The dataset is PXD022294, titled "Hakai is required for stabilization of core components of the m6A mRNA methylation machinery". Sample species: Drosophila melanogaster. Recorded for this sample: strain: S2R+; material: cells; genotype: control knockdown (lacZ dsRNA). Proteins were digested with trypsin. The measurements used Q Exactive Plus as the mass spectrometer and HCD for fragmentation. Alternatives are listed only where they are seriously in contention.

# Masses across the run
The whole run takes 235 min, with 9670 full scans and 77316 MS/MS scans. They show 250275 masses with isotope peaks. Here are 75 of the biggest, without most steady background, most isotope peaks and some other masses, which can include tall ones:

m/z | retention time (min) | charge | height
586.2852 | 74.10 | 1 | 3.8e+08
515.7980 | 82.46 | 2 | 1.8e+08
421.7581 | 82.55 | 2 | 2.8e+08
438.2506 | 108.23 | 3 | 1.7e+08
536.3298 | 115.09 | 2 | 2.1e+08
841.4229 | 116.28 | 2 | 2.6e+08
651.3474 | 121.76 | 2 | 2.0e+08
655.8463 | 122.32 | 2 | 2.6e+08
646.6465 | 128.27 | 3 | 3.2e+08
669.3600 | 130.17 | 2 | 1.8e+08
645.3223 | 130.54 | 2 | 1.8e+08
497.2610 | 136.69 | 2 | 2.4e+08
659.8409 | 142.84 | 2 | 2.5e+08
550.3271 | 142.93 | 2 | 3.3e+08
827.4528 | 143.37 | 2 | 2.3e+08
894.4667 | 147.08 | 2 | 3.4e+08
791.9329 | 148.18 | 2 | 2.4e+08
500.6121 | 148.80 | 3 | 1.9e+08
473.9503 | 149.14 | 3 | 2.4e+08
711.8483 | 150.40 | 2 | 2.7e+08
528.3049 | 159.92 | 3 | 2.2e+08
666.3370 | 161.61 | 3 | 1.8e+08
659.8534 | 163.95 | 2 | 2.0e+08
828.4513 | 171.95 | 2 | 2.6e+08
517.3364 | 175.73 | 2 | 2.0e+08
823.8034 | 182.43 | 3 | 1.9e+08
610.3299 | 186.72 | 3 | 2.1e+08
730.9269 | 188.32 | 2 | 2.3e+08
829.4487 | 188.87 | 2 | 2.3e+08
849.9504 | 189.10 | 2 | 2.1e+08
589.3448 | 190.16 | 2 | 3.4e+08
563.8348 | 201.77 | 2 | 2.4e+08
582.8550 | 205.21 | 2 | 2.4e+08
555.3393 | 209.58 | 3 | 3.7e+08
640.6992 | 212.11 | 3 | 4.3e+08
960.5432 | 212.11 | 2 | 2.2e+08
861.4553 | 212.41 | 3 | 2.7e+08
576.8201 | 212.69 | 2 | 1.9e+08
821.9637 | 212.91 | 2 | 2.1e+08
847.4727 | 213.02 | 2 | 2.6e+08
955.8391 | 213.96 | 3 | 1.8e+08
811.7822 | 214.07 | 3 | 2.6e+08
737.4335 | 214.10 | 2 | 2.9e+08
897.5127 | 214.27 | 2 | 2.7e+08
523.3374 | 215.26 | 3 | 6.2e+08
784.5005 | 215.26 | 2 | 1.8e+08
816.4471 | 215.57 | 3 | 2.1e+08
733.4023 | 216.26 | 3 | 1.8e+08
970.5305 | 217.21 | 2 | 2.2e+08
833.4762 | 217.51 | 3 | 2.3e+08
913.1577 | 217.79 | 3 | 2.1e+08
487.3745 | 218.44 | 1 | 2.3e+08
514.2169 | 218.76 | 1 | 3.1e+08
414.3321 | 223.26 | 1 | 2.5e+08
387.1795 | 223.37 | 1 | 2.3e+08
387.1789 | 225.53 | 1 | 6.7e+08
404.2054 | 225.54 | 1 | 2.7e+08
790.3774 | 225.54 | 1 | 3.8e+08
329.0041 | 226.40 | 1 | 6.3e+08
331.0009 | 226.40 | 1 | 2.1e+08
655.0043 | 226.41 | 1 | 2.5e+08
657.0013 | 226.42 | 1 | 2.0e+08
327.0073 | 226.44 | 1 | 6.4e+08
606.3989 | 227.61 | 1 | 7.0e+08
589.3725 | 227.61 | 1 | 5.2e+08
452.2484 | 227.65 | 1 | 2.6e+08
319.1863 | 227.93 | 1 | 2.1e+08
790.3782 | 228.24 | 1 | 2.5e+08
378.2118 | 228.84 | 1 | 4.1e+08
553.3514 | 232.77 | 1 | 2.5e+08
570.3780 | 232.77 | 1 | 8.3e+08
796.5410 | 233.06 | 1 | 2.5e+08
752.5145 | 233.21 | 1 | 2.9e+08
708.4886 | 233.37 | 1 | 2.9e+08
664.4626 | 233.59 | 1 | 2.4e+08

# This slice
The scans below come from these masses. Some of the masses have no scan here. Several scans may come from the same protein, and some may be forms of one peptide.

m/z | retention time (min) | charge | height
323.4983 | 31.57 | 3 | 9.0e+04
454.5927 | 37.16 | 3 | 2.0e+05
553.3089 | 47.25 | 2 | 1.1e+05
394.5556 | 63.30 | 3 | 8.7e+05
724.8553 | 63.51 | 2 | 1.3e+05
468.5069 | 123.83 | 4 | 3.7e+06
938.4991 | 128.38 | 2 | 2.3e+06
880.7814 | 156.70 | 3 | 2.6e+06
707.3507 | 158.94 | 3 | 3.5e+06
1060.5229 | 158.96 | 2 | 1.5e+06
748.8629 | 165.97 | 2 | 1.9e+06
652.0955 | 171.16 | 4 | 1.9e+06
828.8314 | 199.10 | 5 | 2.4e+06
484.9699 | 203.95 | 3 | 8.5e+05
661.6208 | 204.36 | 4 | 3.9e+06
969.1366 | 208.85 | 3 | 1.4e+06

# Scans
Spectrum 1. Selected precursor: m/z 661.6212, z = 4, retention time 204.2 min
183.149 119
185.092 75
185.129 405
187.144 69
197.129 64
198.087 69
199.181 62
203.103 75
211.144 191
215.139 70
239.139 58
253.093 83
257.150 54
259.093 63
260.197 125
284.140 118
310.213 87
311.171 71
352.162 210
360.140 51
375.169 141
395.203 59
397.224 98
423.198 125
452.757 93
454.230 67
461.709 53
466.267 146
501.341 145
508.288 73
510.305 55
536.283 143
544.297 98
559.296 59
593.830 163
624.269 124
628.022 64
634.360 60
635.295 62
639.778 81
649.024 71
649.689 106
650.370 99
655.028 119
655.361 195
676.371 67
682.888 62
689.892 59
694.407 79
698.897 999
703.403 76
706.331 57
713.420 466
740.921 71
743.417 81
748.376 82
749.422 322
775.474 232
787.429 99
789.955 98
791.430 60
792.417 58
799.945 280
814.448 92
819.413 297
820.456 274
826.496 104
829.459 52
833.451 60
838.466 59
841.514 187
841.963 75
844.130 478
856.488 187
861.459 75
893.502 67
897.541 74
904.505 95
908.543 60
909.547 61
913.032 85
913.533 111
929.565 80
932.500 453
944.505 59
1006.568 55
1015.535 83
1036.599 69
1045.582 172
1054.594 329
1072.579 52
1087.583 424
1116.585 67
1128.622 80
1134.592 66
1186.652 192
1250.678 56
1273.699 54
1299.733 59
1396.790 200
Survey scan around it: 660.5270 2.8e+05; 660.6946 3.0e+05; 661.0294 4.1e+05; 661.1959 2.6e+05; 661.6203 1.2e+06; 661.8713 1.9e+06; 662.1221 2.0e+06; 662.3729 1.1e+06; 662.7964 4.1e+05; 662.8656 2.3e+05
Suggested sequence: not identified

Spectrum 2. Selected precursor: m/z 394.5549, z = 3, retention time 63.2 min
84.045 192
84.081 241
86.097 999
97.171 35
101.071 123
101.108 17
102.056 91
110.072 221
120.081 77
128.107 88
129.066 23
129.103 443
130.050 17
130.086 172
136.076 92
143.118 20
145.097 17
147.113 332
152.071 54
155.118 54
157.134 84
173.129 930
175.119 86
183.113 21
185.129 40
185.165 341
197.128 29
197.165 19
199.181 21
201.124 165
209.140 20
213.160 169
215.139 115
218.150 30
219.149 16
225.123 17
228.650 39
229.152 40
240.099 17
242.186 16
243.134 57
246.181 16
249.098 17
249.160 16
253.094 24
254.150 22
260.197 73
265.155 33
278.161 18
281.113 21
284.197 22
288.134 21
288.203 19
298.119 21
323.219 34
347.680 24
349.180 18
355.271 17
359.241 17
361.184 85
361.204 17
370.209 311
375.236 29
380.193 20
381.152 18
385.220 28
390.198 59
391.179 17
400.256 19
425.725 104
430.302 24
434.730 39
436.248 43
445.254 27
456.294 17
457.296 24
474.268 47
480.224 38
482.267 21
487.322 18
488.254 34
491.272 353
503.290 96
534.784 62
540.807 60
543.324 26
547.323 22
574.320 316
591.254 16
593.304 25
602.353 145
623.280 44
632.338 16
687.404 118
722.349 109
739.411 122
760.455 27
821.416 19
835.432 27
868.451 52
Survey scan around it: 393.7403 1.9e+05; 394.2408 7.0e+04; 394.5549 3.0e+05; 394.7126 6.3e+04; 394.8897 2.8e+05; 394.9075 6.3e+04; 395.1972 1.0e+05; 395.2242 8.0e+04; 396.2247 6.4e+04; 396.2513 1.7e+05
Suggested sequence: TVLEHDQVIK
Confidence in the match: firm, 99%
Protein: RE33408p (egl, Q7YU43)
Fragment ions:
84.045	imm E-H2O
84.081	imm K-NH3
86.097	imm L/I
101.071	imm Q
101.108	imm K
102.056	imm E
110.072	imm H
129.103	y1-H2O
130.086	y1-NH3
147.113	y1
173.129	a2
183.113	b2-H2O
185.165	internal-VL-CO
201.124	b2
213.160	internal-VL
215.139	internal-LE-CO
225.123	internal-LE-H2O
242.186	y2-H2O
243.134	internal-LE
253.094	internal-HD
260.197	y2
361.204	y6-H2O(2+)
370.209	y6(2+)
380.193	internal-LEH
381.152	internal-HDQ
425.725	y7-H2O(2+)
434.730	y7(2+)
480.224	internal-HDQV
482.267	y8-H2O(2+)
487.322	y4
491.272	y8(2+)
540.807	y9(2+)
602.353	y5
739.411	y6
868.451	y7

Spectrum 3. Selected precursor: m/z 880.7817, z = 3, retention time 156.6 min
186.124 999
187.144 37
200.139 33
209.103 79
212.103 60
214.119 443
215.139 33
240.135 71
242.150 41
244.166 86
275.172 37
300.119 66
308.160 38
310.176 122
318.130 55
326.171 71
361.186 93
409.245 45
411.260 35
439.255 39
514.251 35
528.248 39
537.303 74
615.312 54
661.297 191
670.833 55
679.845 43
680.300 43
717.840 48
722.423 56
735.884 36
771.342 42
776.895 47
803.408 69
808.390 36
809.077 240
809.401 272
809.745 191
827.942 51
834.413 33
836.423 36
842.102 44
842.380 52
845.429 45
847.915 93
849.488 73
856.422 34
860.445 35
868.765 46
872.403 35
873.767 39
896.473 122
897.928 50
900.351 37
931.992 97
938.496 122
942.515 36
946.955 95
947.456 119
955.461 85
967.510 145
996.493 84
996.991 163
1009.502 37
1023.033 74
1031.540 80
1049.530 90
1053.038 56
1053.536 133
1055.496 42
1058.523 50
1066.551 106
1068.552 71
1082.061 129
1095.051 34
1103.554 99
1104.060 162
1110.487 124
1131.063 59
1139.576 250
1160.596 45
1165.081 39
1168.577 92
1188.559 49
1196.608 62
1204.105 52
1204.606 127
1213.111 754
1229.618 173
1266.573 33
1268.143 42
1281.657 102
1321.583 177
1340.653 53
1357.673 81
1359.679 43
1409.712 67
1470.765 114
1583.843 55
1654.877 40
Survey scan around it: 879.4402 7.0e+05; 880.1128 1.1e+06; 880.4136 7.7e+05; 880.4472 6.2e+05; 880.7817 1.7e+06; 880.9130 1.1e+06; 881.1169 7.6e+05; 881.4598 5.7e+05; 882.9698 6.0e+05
Suggested sequence: NVFDTQAAHAILQYQESGKQVYK as its M+2 isotope
Confidence in the match: firm, 99%
Protein: RE33408p (egl, Q7YU43)
Fragment ions:
186.124	a2
209.103	internal-AH
214.119	b2
242.150	internal-LQ
310.176	y2
361.186	b3
409.245	y3
528.248	b10(2+)
537.303	y4
615.312	y10(2+)
670.833	y11-NH3(2+)
722.423	y6
735.884	y12(2+)
809.077	y21(3+)
827.942	y14(2+)
842.102	y22(3+)
896.473	y15(2+)
931.992	y16(2+)
938.496	y8
967.510	y17(2+)
1023.033	y18-NH3(2+)
1031.540	y18(2+)
1049.530	y9-NH3
1055.496	b10
1066.551	y9
1082.061	y19(2+)
1131.063	y20-NH3(2+)
1139.576	y20(2+)
1165.081	b21(2+)
1168.577	b11
1204.105	y21-H2O(2+)
1204.606	y21-NH3(2+)
1213.111	y21(2+)
1229.618	y10
1281.657	b12
1340.653	y11-NH3
1357.673	y11
1409.712	b13
1470.765	y12
1583.843	y13
1654.877	y14

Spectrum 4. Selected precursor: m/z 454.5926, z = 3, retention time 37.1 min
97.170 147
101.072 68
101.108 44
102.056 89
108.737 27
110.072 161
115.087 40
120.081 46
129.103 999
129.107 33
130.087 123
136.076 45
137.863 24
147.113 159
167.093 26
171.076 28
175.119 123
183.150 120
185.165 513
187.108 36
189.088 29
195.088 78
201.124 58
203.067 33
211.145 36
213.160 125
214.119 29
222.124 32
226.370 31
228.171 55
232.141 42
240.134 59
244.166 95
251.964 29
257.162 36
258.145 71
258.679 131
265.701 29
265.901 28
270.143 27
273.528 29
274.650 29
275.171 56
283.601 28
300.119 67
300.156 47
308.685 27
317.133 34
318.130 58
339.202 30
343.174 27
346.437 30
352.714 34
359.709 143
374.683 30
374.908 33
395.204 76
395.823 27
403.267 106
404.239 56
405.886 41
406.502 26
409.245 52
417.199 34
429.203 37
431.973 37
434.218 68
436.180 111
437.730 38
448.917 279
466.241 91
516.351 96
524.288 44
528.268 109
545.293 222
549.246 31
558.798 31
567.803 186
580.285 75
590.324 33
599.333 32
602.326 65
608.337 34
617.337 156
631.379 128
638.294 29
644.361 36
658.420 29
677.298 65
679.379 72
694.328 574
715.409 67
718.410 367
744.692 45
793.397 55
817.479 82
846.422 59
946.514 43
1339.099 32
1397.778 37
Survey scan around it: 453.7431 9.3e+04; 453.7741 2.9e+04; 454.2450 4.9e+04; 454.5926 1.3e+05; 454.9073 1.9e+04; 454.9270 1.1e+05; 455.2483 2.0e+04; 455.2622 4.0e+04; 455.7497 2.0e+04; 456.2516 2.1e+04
Suggested sequence: KVSTEVSDLKQK
Confidence in the match: firm, 99%
Protein: RE33408p (egl, Q7YU43)
Fragment ions:
101.072	imm Q
101.108	a1
102.056	imm E
129.103	y1-H2O
130.087	y1-NH3
147.113	y1
211.145	b2-NH3
228.171	b2
257.162	y2-H2O
258.145	y2-NH3
258.679	y4(2+)
275.171	y2
300.119	internal-STE-H2O
318.130	internal-STE
359.709	y6(2+)
403.267	y3
409.245	y7(2+)
417.199	internal-VSTE
448.917	precursor-NH3(3+)
516.351	y4
524.288	y9(2+)
528.268	b5-NH3
545.293	b5
558.798	y10-H2O(2+)
567.803	y10(2+)
599.333	b11-H2O(2+)
608.337	b11(2+)
617.337	y11(2+)
631.379	y5
644.361	b6
718.410	y6
817.479	y7
846.422	b8
946.514	y8

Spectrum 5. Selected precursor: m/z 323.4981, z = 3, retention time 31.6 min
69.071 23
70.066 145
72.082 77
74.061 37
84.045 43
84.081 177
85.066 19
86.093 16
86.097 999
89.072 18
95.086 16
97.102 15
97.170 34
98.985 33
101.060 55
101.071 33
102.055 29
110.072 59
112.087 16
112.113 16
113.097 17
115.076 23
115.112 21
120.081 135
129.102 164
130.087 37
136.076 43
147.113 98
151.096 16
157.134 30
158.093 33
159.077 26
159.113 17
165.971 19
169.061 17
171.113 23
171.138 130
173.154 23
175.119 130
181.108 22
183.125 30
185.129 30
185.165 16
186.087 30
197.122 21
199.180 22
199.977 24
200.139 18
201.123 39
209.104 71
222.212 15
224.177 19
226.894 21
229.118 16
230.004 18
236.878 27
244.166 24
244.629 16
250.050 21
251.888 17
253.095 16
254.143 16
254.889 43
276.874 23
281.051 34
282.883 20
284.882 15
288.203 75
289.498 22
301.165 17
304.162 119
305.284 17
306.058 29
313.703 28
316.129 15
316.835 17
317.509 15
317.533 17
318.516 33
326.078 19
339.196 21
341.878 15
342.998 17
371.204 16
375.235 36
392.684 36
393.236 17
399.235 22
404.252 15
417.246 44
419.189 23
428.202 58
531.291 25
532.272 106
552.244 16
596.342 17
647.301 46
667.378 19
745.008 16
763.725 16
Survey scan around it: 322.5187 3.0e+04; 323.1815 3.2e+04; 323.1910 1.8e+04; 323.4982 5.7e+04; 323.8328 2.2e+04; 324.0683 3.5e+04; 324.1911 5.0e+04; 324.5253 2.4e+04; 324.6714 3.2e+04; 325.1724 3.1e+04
Suggested sequence: LAHDLDER
Confidence in the match: firm, 99%
Protein: RNA-binding protein spenito (nito, Q7KMJ6)
Fragment ions:
84.045	imm E-H2O
86.097	imm L/I
102.055	imm E
110.072	imm H
112.087	imm R-NH3
157.134	a2
158.093	y1-NH3
175.119	y1
185.129	b2
304.162	y2
392.684	y6(2+)
419.189	y3
428.202	y7(2+)
532.272	y4
647.301	y5

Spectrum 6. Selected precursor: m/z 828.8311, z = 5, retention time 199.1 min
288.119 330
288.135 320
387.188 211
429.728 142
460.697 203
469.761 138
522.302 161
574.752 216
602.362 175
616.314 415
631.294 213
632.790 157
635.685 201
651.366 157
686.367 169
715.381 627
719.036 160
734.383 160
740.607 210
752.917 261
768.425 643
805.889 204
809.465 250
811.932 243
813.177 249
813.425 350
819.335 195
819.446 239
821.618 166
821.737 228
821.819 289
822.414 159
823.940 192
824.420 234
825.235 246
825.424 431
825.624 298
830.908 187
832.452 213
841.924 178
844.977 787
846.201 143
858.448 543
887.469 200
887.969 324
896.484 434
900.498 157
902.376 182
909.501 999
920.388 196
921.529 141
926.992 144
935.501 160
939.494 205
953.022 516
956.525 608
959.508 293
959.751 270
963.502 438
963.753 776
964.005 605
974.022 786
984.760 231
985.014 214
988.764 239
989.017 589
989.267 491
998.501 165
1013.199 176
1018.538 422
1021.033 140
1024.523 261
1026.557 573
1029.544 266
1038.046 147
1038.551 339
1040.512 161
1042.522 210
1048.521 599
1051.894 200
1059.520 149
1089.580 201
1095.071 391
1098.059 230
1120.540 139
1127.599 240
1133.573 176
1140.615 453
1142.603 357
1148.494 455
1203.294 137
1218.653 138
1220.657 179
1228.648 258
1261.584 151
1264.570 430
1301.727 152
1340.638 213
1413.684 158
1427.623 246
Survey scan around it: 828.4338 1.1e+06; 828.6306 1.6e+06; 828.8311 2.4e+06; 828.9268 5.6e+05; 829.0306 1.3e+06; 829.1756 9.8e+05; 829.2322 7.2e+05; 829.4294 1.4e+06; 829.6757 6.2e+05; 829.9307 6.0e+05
Suggested sequence: unknown

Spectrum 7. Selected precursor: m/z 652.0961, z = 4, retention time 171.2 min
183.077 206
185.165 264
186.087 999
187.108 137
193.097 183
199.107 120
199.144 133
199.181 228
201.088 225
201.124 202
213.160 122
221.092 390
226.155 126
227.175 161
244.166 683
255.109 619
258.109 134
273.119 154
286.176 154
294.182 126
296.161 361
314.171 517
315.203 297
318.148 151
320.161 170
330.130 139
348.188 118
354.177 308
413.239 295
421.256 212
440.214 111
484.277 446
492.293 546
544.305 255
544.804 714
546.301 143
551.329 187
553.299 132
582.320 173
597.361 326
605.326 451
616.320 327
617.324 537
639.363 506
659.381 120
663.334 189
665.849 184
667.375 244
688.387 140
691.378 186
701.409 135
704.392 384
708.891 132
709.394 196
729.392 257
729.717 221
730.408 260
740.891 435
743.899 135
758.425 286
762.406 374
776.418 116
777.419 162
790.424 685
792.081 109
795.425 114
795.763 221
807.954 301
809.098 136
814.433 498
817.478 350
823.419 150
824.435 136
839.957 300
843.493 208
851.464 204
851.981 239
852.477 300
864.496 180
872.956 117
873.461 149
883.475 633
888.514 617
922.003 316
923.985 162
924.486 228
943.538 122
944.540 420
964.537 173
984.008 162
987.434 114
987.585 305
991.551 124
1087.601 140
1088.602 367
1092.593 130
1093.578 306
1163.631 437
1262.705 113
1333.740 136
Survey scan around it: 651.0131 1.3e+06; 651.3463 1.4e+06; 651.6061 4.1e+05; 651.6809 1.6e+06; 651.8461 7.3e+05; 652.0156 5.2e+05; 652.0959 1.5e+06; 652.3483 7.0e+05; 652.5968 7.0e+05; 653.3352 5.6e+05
Suggested sequence: YGVVDDIDIKRPPPGTGNAFAFVR as its M+1 isotope
Confidence in the match: firm, 99%
Protein: RNA-binding protein spenito (nito, Q7KMJ6)
Fragment ions:
193.097	a2
221.092	b2
255.109	internal-TGN-H2O
273.119	internal-TGN
314.171	internal-VVD
320.161	b3
330.130	internal-VDD
421.256	y3
492.293	y4
617.324	y12(2+)
639.363	y5
665.849	y13(2+)
729.392	y20(3+)
743.899	y14(2+)
762.406	y21(3+)
795.425	y22(3+)
795.763	y22(3+) 13C
807.954	y15(2+)
814.433	y23(3+)
824.435	y7
864.496	y16(2+)
922.003	y17(2+)
1093.578	y20(2+)

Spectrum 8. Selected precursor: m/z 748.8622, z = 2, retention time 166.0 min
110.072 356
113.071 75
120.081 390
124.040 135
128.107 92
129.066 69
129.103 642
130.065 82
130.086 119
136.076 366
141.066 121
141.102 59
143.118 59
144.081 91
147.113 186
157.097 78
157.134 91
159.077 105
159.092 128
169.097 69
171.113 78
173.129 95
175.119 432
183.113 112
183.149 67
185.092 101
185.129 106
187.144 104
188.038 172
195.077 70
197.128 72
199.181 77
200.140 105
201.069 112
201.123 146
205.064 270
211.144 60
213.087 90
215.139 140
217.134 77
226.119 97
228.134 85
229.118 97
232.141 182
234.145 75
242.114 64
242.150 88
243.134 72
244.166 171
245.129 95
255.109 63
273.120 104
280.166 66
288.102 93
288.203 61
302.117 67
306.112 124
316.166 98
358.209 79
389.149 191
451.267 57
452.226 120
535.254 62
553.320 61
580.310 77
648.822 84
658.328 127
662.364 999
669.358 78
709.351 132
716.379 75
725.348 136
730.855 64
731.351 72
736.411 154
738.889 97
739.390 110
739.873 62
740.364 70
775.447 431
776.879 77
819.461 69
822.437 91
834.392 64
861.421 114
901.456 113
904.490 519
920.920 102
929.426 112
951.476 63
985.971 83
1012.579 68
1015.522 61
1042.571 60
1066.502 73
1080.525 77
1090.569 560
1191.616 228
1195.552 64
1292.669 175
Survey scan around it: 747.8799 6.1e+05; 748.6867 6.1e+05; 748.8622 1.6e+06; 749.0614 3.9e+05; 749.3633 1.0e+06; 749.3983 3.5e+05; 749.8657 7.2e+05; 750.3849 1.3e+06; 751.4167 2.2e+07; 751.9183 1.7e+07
Suggested sequence: GM[+15.9949]TTWELPLGYGR
Confidence in the match: firm, 99%
Protein: Membrane-bound transcription factor site-1 protease (S1P, Q9VP10)
Fragment ions:
136.076	imm Y
141.066	b2-CH4SO
159.092	imm W
175.119	y1
205.064	b2
232.141	y2
242.114	b3-CH4SO
288.102	b3-H2O
306.112	b3
389.149	b4-H2O
452.226	y4
662.364	y6
775.447	y7
904.490	y8
1090.569	y9
1191.616	y10
1292.669	y11

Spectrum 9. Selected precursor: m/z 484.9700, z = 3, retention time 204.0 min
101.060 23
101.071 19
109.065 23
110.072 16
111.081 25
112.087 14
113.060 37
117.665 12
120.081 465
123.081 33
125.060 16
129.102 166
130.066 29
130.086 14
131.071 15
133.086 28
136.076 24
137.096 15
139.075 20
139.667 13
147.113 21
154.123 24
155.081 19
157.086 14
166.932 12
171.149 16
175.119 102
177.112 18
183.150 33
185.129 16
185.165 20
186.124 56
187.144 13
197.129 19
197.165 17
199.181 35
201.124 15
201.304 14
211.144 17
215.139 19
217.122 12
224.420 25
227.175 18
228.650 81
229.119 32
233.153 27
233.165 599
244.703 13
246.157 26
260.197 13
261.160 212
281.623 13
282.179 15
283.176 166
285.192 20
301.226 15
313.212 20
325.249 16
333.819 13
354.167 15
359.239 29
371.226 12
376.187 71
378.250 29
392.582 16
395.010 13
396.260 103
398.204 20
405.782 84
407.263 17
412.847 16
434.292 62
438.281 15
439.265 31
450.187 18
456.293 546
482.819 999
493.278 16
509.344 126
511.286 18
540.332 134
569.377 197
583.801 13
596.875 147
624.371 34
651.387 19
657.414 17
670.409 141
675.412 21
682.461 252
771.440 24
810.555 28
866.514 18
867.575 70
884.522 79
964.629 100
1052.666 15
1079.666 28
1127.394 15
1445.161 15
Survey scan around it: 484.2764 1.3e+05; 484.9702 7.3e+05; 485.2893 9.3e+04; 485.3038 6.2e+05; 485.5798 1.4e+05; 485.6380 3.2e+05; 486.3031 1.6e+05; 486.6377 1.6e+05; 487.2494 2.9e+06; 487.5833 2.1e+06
Suggested sequence: LFIDPGKLLPIAR
Confidence in the match: firm, 99%
Protein: H/ACA ribonucleoprotein complex subunit 1 (Gar1, Q7KVQ0)
Fragment ions:
112.087	imm R-NH3
120.081	imm F
155.081	internal-PG
175.119	y1
183.150	internal-LP-CO
185.129	internal-IA
186.124	internal-GK
199.181	internal-LL-CO
201.124	internal-ID-CO
211.144	internal-LP
227.175	internal-LL
228.650	y4(2+)
229.119	internal-ID
233.165	a2
246.157	y2
261.160	b2
282.179	internal-PIA
283.176	internal-PGK
285.192	y5(2+)
359.239	y3
376.187	internal-FID
396.260	internal-PGKL
398.204	internal-DPGK
405.782	y7(2+)
434.292	y8(2+)
438.281	y4-H2O
439.265	y4-NH3
456.293	y4
482.819	y9(2+)
509.344	internal-PGKLL
540.332	y10(2+)
569.377	y5
596.875	y11(2+)
670.409	y12(2+)
682.461	y6
771.440	b7
810.555	y7
866.514	b8-H2O
867.575	y8
884.522	b8
964.629	y9
1079.666	y10

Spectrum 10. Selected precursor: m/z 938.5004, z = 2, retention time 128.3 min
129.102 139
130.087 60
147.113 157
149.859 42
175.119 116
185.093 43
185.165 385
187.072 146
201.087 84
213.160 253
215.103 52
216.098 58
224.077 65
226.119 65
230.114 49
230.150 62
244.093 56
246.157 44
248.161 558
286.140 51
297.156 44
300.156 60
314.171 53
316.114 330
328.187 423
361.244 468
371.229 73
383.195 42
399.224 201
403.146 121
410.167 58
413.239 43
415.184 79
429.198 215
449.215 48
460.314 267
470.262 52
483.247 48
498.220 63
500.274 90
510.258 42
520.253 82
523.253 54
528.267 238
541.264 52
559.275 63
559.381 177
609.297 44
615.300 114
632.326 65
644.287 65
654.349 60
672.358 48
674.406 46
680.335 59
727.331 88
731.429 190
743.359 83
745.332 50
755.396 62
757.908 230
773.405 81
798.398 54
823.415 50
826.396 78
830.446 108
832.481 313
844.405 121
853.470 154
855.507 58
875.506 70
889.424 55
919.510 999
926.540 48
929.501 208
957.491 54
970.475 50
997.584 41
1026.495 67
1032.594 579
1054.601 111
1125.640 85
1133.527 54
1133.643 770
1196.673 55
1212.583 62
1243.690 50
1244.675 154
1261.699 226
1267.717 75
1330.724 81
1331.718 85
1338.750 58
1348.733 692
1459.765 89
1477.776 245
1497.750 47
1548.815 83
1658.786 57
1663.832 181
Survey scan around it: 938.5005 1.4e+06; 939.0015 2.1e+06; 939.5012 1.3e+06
Suggested sequence: LVDAESQTLSTGDVVITK
Confidence in the match: firm, 99%
Protein: RE33408p (egl, Q7YU43)
Fragment ions:
129.102	y1-H2O
130.087	y1-NH3
147.113	y1
185.165	a2
187.072	internal-DA
201.087	internal-AE
213.160	b2
215.103	internal-VD
216.098	internal-SQ
230.114	internal-QT
230.150	y2-H2O
248.161	y2
286.140	internal-VDA
314.171	internal-DVV
316.114	internal-DAE
328.187	b3
361.244	y3
371.229	a4
399.224	b4
403.146	internal-DAES
415.184	internal-VDAE
460.314	y4
500.274	a5
510.258	b5-H2O
528.267	b5
559.381	y5
615.300	b6
674.406	y6
731.429	y7
743.359	b7
823.415	y16-H2O(2+)
826.396	b8-H2O
832.481	y8
844.405	b8
919.510	y9
929.501	precursor-H2O(2+)
957.491	b9
1032.594	y10
1133.643	y11
1243.690	y12-H2O
1244.675	y12-NH3
1261.699	y12
1330.724	y13-H2O
1331.718	y13-NH3
1348.733	y13
1459.765	y14-H2O
1477.776	y14
1497.750	b15-H2O
1548.815	y15
1663.832	y16

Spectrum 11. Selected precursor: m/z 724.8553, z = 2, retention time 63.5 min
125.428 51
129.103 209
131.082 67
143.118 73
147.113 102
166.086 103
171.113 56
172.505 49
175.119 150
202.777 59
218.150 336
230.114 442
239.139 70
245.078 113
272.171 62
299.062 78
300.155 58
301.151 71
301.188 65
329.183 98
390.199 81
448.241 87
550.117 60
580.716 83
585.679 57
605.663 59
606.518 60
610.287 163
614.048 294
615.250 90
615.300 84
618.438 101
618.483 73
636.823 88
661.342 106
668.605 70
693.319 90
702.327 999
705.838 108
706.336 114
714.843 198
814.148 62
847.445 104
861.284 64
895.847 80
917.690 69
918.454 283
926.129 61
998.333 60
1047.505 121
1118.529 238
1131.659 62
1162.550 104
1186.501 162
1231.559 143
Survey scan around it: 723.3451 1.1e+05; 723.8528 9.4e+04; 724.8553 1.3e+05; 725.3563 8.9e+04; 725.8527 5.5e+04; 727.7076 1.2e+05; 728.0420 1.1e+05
Suggested sequence: no confident match
Seems to contain ions of: SAAVAEGGDAVAETAK/2 at m/z 723.86, with y1 147.113, y2 218.150, b3 230.114, b4 329.183, y4 448.241, y10 918.454, y12 1118.529

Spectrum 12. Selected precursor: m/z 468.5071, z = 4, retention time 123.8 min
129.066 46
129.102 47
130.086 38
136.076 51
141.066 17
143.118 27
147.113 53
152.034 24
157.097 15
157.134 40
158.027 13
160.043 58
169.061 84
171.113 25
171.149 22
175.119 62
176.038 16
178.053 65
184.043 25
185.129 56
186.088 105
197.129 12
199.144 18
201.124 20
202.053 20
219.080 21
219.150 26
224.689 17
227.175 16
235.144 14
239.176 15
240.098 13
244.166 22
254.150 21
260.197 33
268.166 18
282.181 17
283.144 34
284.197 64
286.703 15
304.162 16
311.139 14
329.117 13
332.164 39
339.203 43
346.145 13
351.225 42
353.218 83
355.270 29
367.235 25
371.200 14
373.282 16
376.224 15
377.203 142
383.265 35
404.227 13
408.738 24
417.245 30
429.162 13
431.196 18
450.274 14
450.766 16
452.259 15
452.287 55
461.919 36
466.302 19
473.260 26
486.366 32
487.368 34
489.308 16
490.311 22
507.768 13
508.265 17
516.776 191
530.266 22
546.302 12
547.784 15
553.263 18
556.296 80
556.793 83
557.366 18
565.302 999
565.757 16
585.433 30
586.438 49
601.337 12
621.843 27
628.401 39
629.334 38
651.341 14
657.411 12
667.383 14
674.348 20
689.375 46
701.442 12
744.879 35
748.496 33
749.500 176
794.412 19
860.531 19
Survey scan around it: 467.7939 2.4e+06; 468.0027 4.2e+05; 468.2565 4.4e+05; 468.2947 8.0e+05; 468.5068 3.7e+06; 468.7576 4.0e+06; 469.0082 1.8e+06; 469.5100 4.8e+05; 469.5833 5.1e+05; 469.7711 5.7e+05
Suggested sequence: unassigned

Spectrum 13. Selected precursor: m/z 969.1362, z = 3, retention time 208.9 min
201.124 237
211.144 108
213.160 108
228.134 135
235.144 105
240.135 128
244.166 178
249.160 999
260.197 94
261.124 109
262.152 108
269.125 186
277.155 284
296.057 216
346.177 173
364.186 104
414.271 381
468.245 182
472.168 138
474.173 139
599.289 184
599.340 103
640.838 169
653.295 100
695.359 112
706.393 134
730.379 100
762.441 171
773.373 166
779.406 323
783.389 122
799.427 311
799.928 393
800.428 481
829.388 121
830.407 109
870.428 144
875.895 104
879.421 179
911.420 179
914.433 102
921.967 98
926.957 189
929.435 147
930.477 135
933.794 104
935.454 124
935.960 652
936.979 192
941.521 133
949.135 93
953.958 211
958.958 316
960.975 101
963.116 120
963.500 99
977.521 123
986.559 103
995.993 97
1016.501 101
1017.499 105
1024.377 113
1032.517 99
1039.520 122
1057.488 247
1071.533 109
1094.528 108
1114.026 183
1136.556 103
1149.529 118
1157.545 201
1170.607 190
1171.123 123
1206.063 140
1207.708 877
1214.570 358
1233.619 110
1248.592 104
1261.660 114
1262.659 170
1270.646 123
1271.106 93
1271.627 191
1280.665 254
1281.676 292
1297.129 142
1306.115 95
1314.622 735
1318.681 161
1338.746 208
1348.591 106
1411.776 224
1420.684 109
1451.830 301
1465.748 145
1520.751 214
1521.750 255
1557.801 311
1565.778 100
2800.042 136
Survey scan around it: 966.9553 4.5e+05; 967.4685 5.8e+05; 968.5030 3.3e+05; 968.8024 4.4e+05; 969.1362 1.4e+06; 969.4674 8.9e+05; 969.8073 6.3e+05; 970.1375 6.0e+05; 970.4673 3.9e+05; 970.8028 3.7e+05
Suggested sequence: YISLNSLC[+125.0477]EQYNAPC[+125.0477]NPIKDQLK as its M+1 isotope
Confidence in the match: good, 90%
Protein: RE33408p (egl, Q7YU43)
Fragment ions:
249.160	a2
260.197	y2
277.155	b2
346.177	b3-H2O
364.186	b3
640.838	y10(2+)
870.428	y14-NH3(2+)
1057.488	y16(2+)
1114.026	y17(2+)
1157.545	y18(2+)
1206.063	y19-NH3(2+)
1214.570	y19(2+)
1262.659	y10-H2O
1271.106	y20(2+)
1280.665	y10
1281.676	y10 13C
1306.115	y21-NH3(2+)
1314.622	y21(2+)
1465.748	y12

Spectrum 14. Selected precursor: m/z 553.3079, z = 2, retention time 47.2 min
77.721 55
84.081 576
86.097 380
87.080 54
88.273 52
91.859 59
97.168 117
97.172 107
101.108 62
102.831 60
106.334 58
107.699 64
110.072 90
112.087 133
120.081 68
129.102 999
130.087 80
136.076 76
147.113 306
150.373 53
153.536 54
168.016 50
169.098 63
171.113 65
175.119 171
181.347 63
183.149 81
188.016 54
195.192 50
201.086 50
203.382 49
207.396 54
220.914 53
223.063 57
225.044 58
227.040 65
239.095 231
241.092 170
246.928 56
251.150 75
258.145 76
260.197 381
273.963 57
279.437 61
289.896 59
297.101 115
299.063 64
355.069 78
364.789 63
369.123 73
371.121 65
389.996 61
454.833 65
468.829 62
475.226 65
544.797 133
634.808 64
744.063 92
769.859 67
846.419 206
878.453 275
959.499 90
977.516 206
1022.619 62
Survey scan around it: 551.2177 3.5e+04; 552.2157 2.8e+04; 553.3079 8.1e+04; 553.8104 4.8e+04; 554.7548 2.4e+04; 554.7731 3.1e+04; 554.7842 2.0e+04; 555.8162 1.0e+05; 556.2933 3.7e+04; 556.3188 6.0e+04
Compared with scan 4, the neutral mass is about 256.15 Da lighter. The peaks in common include scan 4's b8 and y1. Moved by the same mass: scan 4's y4 to 260.197 (y2 here).
Suggested sequence: KVSTEVSDLK
Confidence in the match: fair, 70%
Protein: RE33408p (egl, Q7YU43), if the peptide is right
Fragment ions:
84.081	imm K-NH3
86.097	imm L/I
101.108	a1
129.102	y1-H2O
130.087	y1-NH3
147.113	y1
260.197	y2
544.797	precursor-NH3(2+)
846.419	b8
878.453	y8
959.499	b9
977.516	y9

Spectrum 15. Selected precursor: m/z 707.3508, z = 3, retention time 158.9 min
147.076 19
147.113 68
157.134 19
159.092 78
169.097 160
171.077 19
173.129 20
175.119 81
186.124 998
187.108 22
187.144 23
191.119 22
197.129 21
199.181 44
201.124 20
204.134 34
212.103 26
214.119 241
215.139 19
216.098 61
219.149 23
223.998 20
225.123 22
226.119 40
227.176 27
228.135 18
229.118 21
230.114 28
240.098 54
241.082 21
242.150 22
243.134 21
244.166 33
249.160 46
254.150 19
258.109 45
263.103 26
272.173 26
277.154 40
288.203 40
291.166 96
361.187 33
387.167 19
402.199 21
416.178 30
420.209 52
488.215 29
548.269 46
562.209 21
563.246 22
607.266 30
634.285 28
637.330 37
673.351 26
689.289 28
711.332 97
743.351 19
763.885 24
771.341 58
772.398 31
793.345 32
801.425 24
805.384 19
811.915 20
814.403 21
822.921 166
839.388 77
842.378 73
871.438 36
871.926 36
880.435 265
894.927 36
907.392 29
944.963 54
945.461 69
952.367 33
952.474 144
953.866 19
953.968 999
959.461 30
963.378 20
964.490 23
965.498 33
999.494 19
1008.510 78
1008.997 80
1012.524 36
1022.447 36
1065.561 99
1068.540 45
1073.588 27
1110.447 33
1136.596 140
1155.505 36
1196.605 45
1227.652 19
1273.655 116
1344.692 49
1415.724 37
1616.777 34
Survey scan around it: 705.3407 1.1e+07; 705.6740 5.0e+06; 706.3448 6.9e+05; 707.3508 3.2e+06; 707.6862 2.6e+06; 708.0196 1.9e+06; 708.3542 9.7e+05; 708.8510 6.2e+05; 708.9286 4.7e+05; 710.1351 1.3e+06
Suggested sequence: NVFDTQAAHAILQYQESGK
Confidence in the match: firm, 99%
Protein: RE33408p (egl, Q7YU43)
Fragment ions:
147.113	y1
186.124	a2
187.108	y2-NH3
199.181	internal-IL-CO
204.134	y2
212.103	internal-TQ-H2O
214.119	b2
227.176	internal-IL
230.114	internal-TQ
240.098	internal-QE-H2O
242.150	internal-LQ
258.109	internal-QE
263.103	internal-FD
291.166	y3
361.187	b3
402.199	y4-H2O
416.178	internal-DTQA
420.209	y4
548.269	y5
637.330	y11(2+)
711.332	y6
763.885	y14-NH3(2+)
772.398	y14(2+)
814.403	y15-NH3(2+)
822.921	y15(2+)
839.388	y7
871.926	y16-NH3(2+)
880.435	y16(2+)
944.963	y17-H2O(2+)
945.461	y17-NH3(2+)
952.474	y8
953.968	y17(2+)
1065.561	y9
1136.596	y10
1273.655	y11
1344.692	y12
1415.724	y13

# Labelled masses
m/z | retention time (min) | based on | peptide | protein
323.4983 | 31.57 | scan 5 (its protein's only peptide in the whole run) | LAHDLDER | nito (rests on one peptide)
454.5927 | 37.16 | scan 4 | KVSTEVSDLKQK | egl
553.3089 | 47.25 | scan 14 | KVSTEVSDLK (uncertain) | egl, if the peptide is right
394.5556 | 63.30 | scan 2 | TVLEHDQVIK | egl
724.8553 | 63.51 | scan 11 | no label | -
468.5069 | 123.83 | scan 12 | no label | -
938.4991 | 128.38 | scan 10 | LVDAESQTLSTGDVVITK | egl
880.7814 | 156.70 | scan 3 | NVFDTQAAHAILQYQESGKQVYK as its M+2 isotope | egl
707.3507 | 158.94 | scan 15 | NVFDTQAAHAILQYQESGK | egl
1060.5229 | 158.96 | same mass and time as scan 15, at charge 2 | NVFDTQAAHAILQYQESGK | egl
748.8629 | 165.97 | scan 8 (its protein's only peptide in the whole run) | GM[+15.9949]TTWELPLGYGR | S1P (rests on one peptide)
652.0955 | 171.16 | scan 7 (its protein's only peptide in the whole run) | YGVVDDIDIKRPPPGTGNAFAFVR as its M+1 isotope | nito (rests on one peptide)
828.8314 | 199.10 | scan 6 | no label | -
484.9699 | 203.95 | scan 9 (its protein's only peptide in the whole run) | LFIDPGKLLPIAR | Gar1 (rests on one peptide)
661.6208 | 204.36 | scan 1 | no label | -
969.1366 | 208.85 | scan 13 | YISLNSLC[+125.0477]EQYNAPC[+125.0477]NPIKDQLK as its M+1 isotope | egl

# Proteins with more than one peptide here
- Scans 2, 3, 4, 10, 13 and 15: 6 peptides of RE33408p (egl, Q7YU43). These scans cover residues 604-613, 635-657, 660-682, 758-769 and 960-977 of its 1004 residues. Scan 14 may belong here too.
- Scans 5 and 7: 2 peptides of RNA-binding protein spenito (nito, Q7KMJ6). These scans cover residues 133-140 and 337-360 of its 793 residues.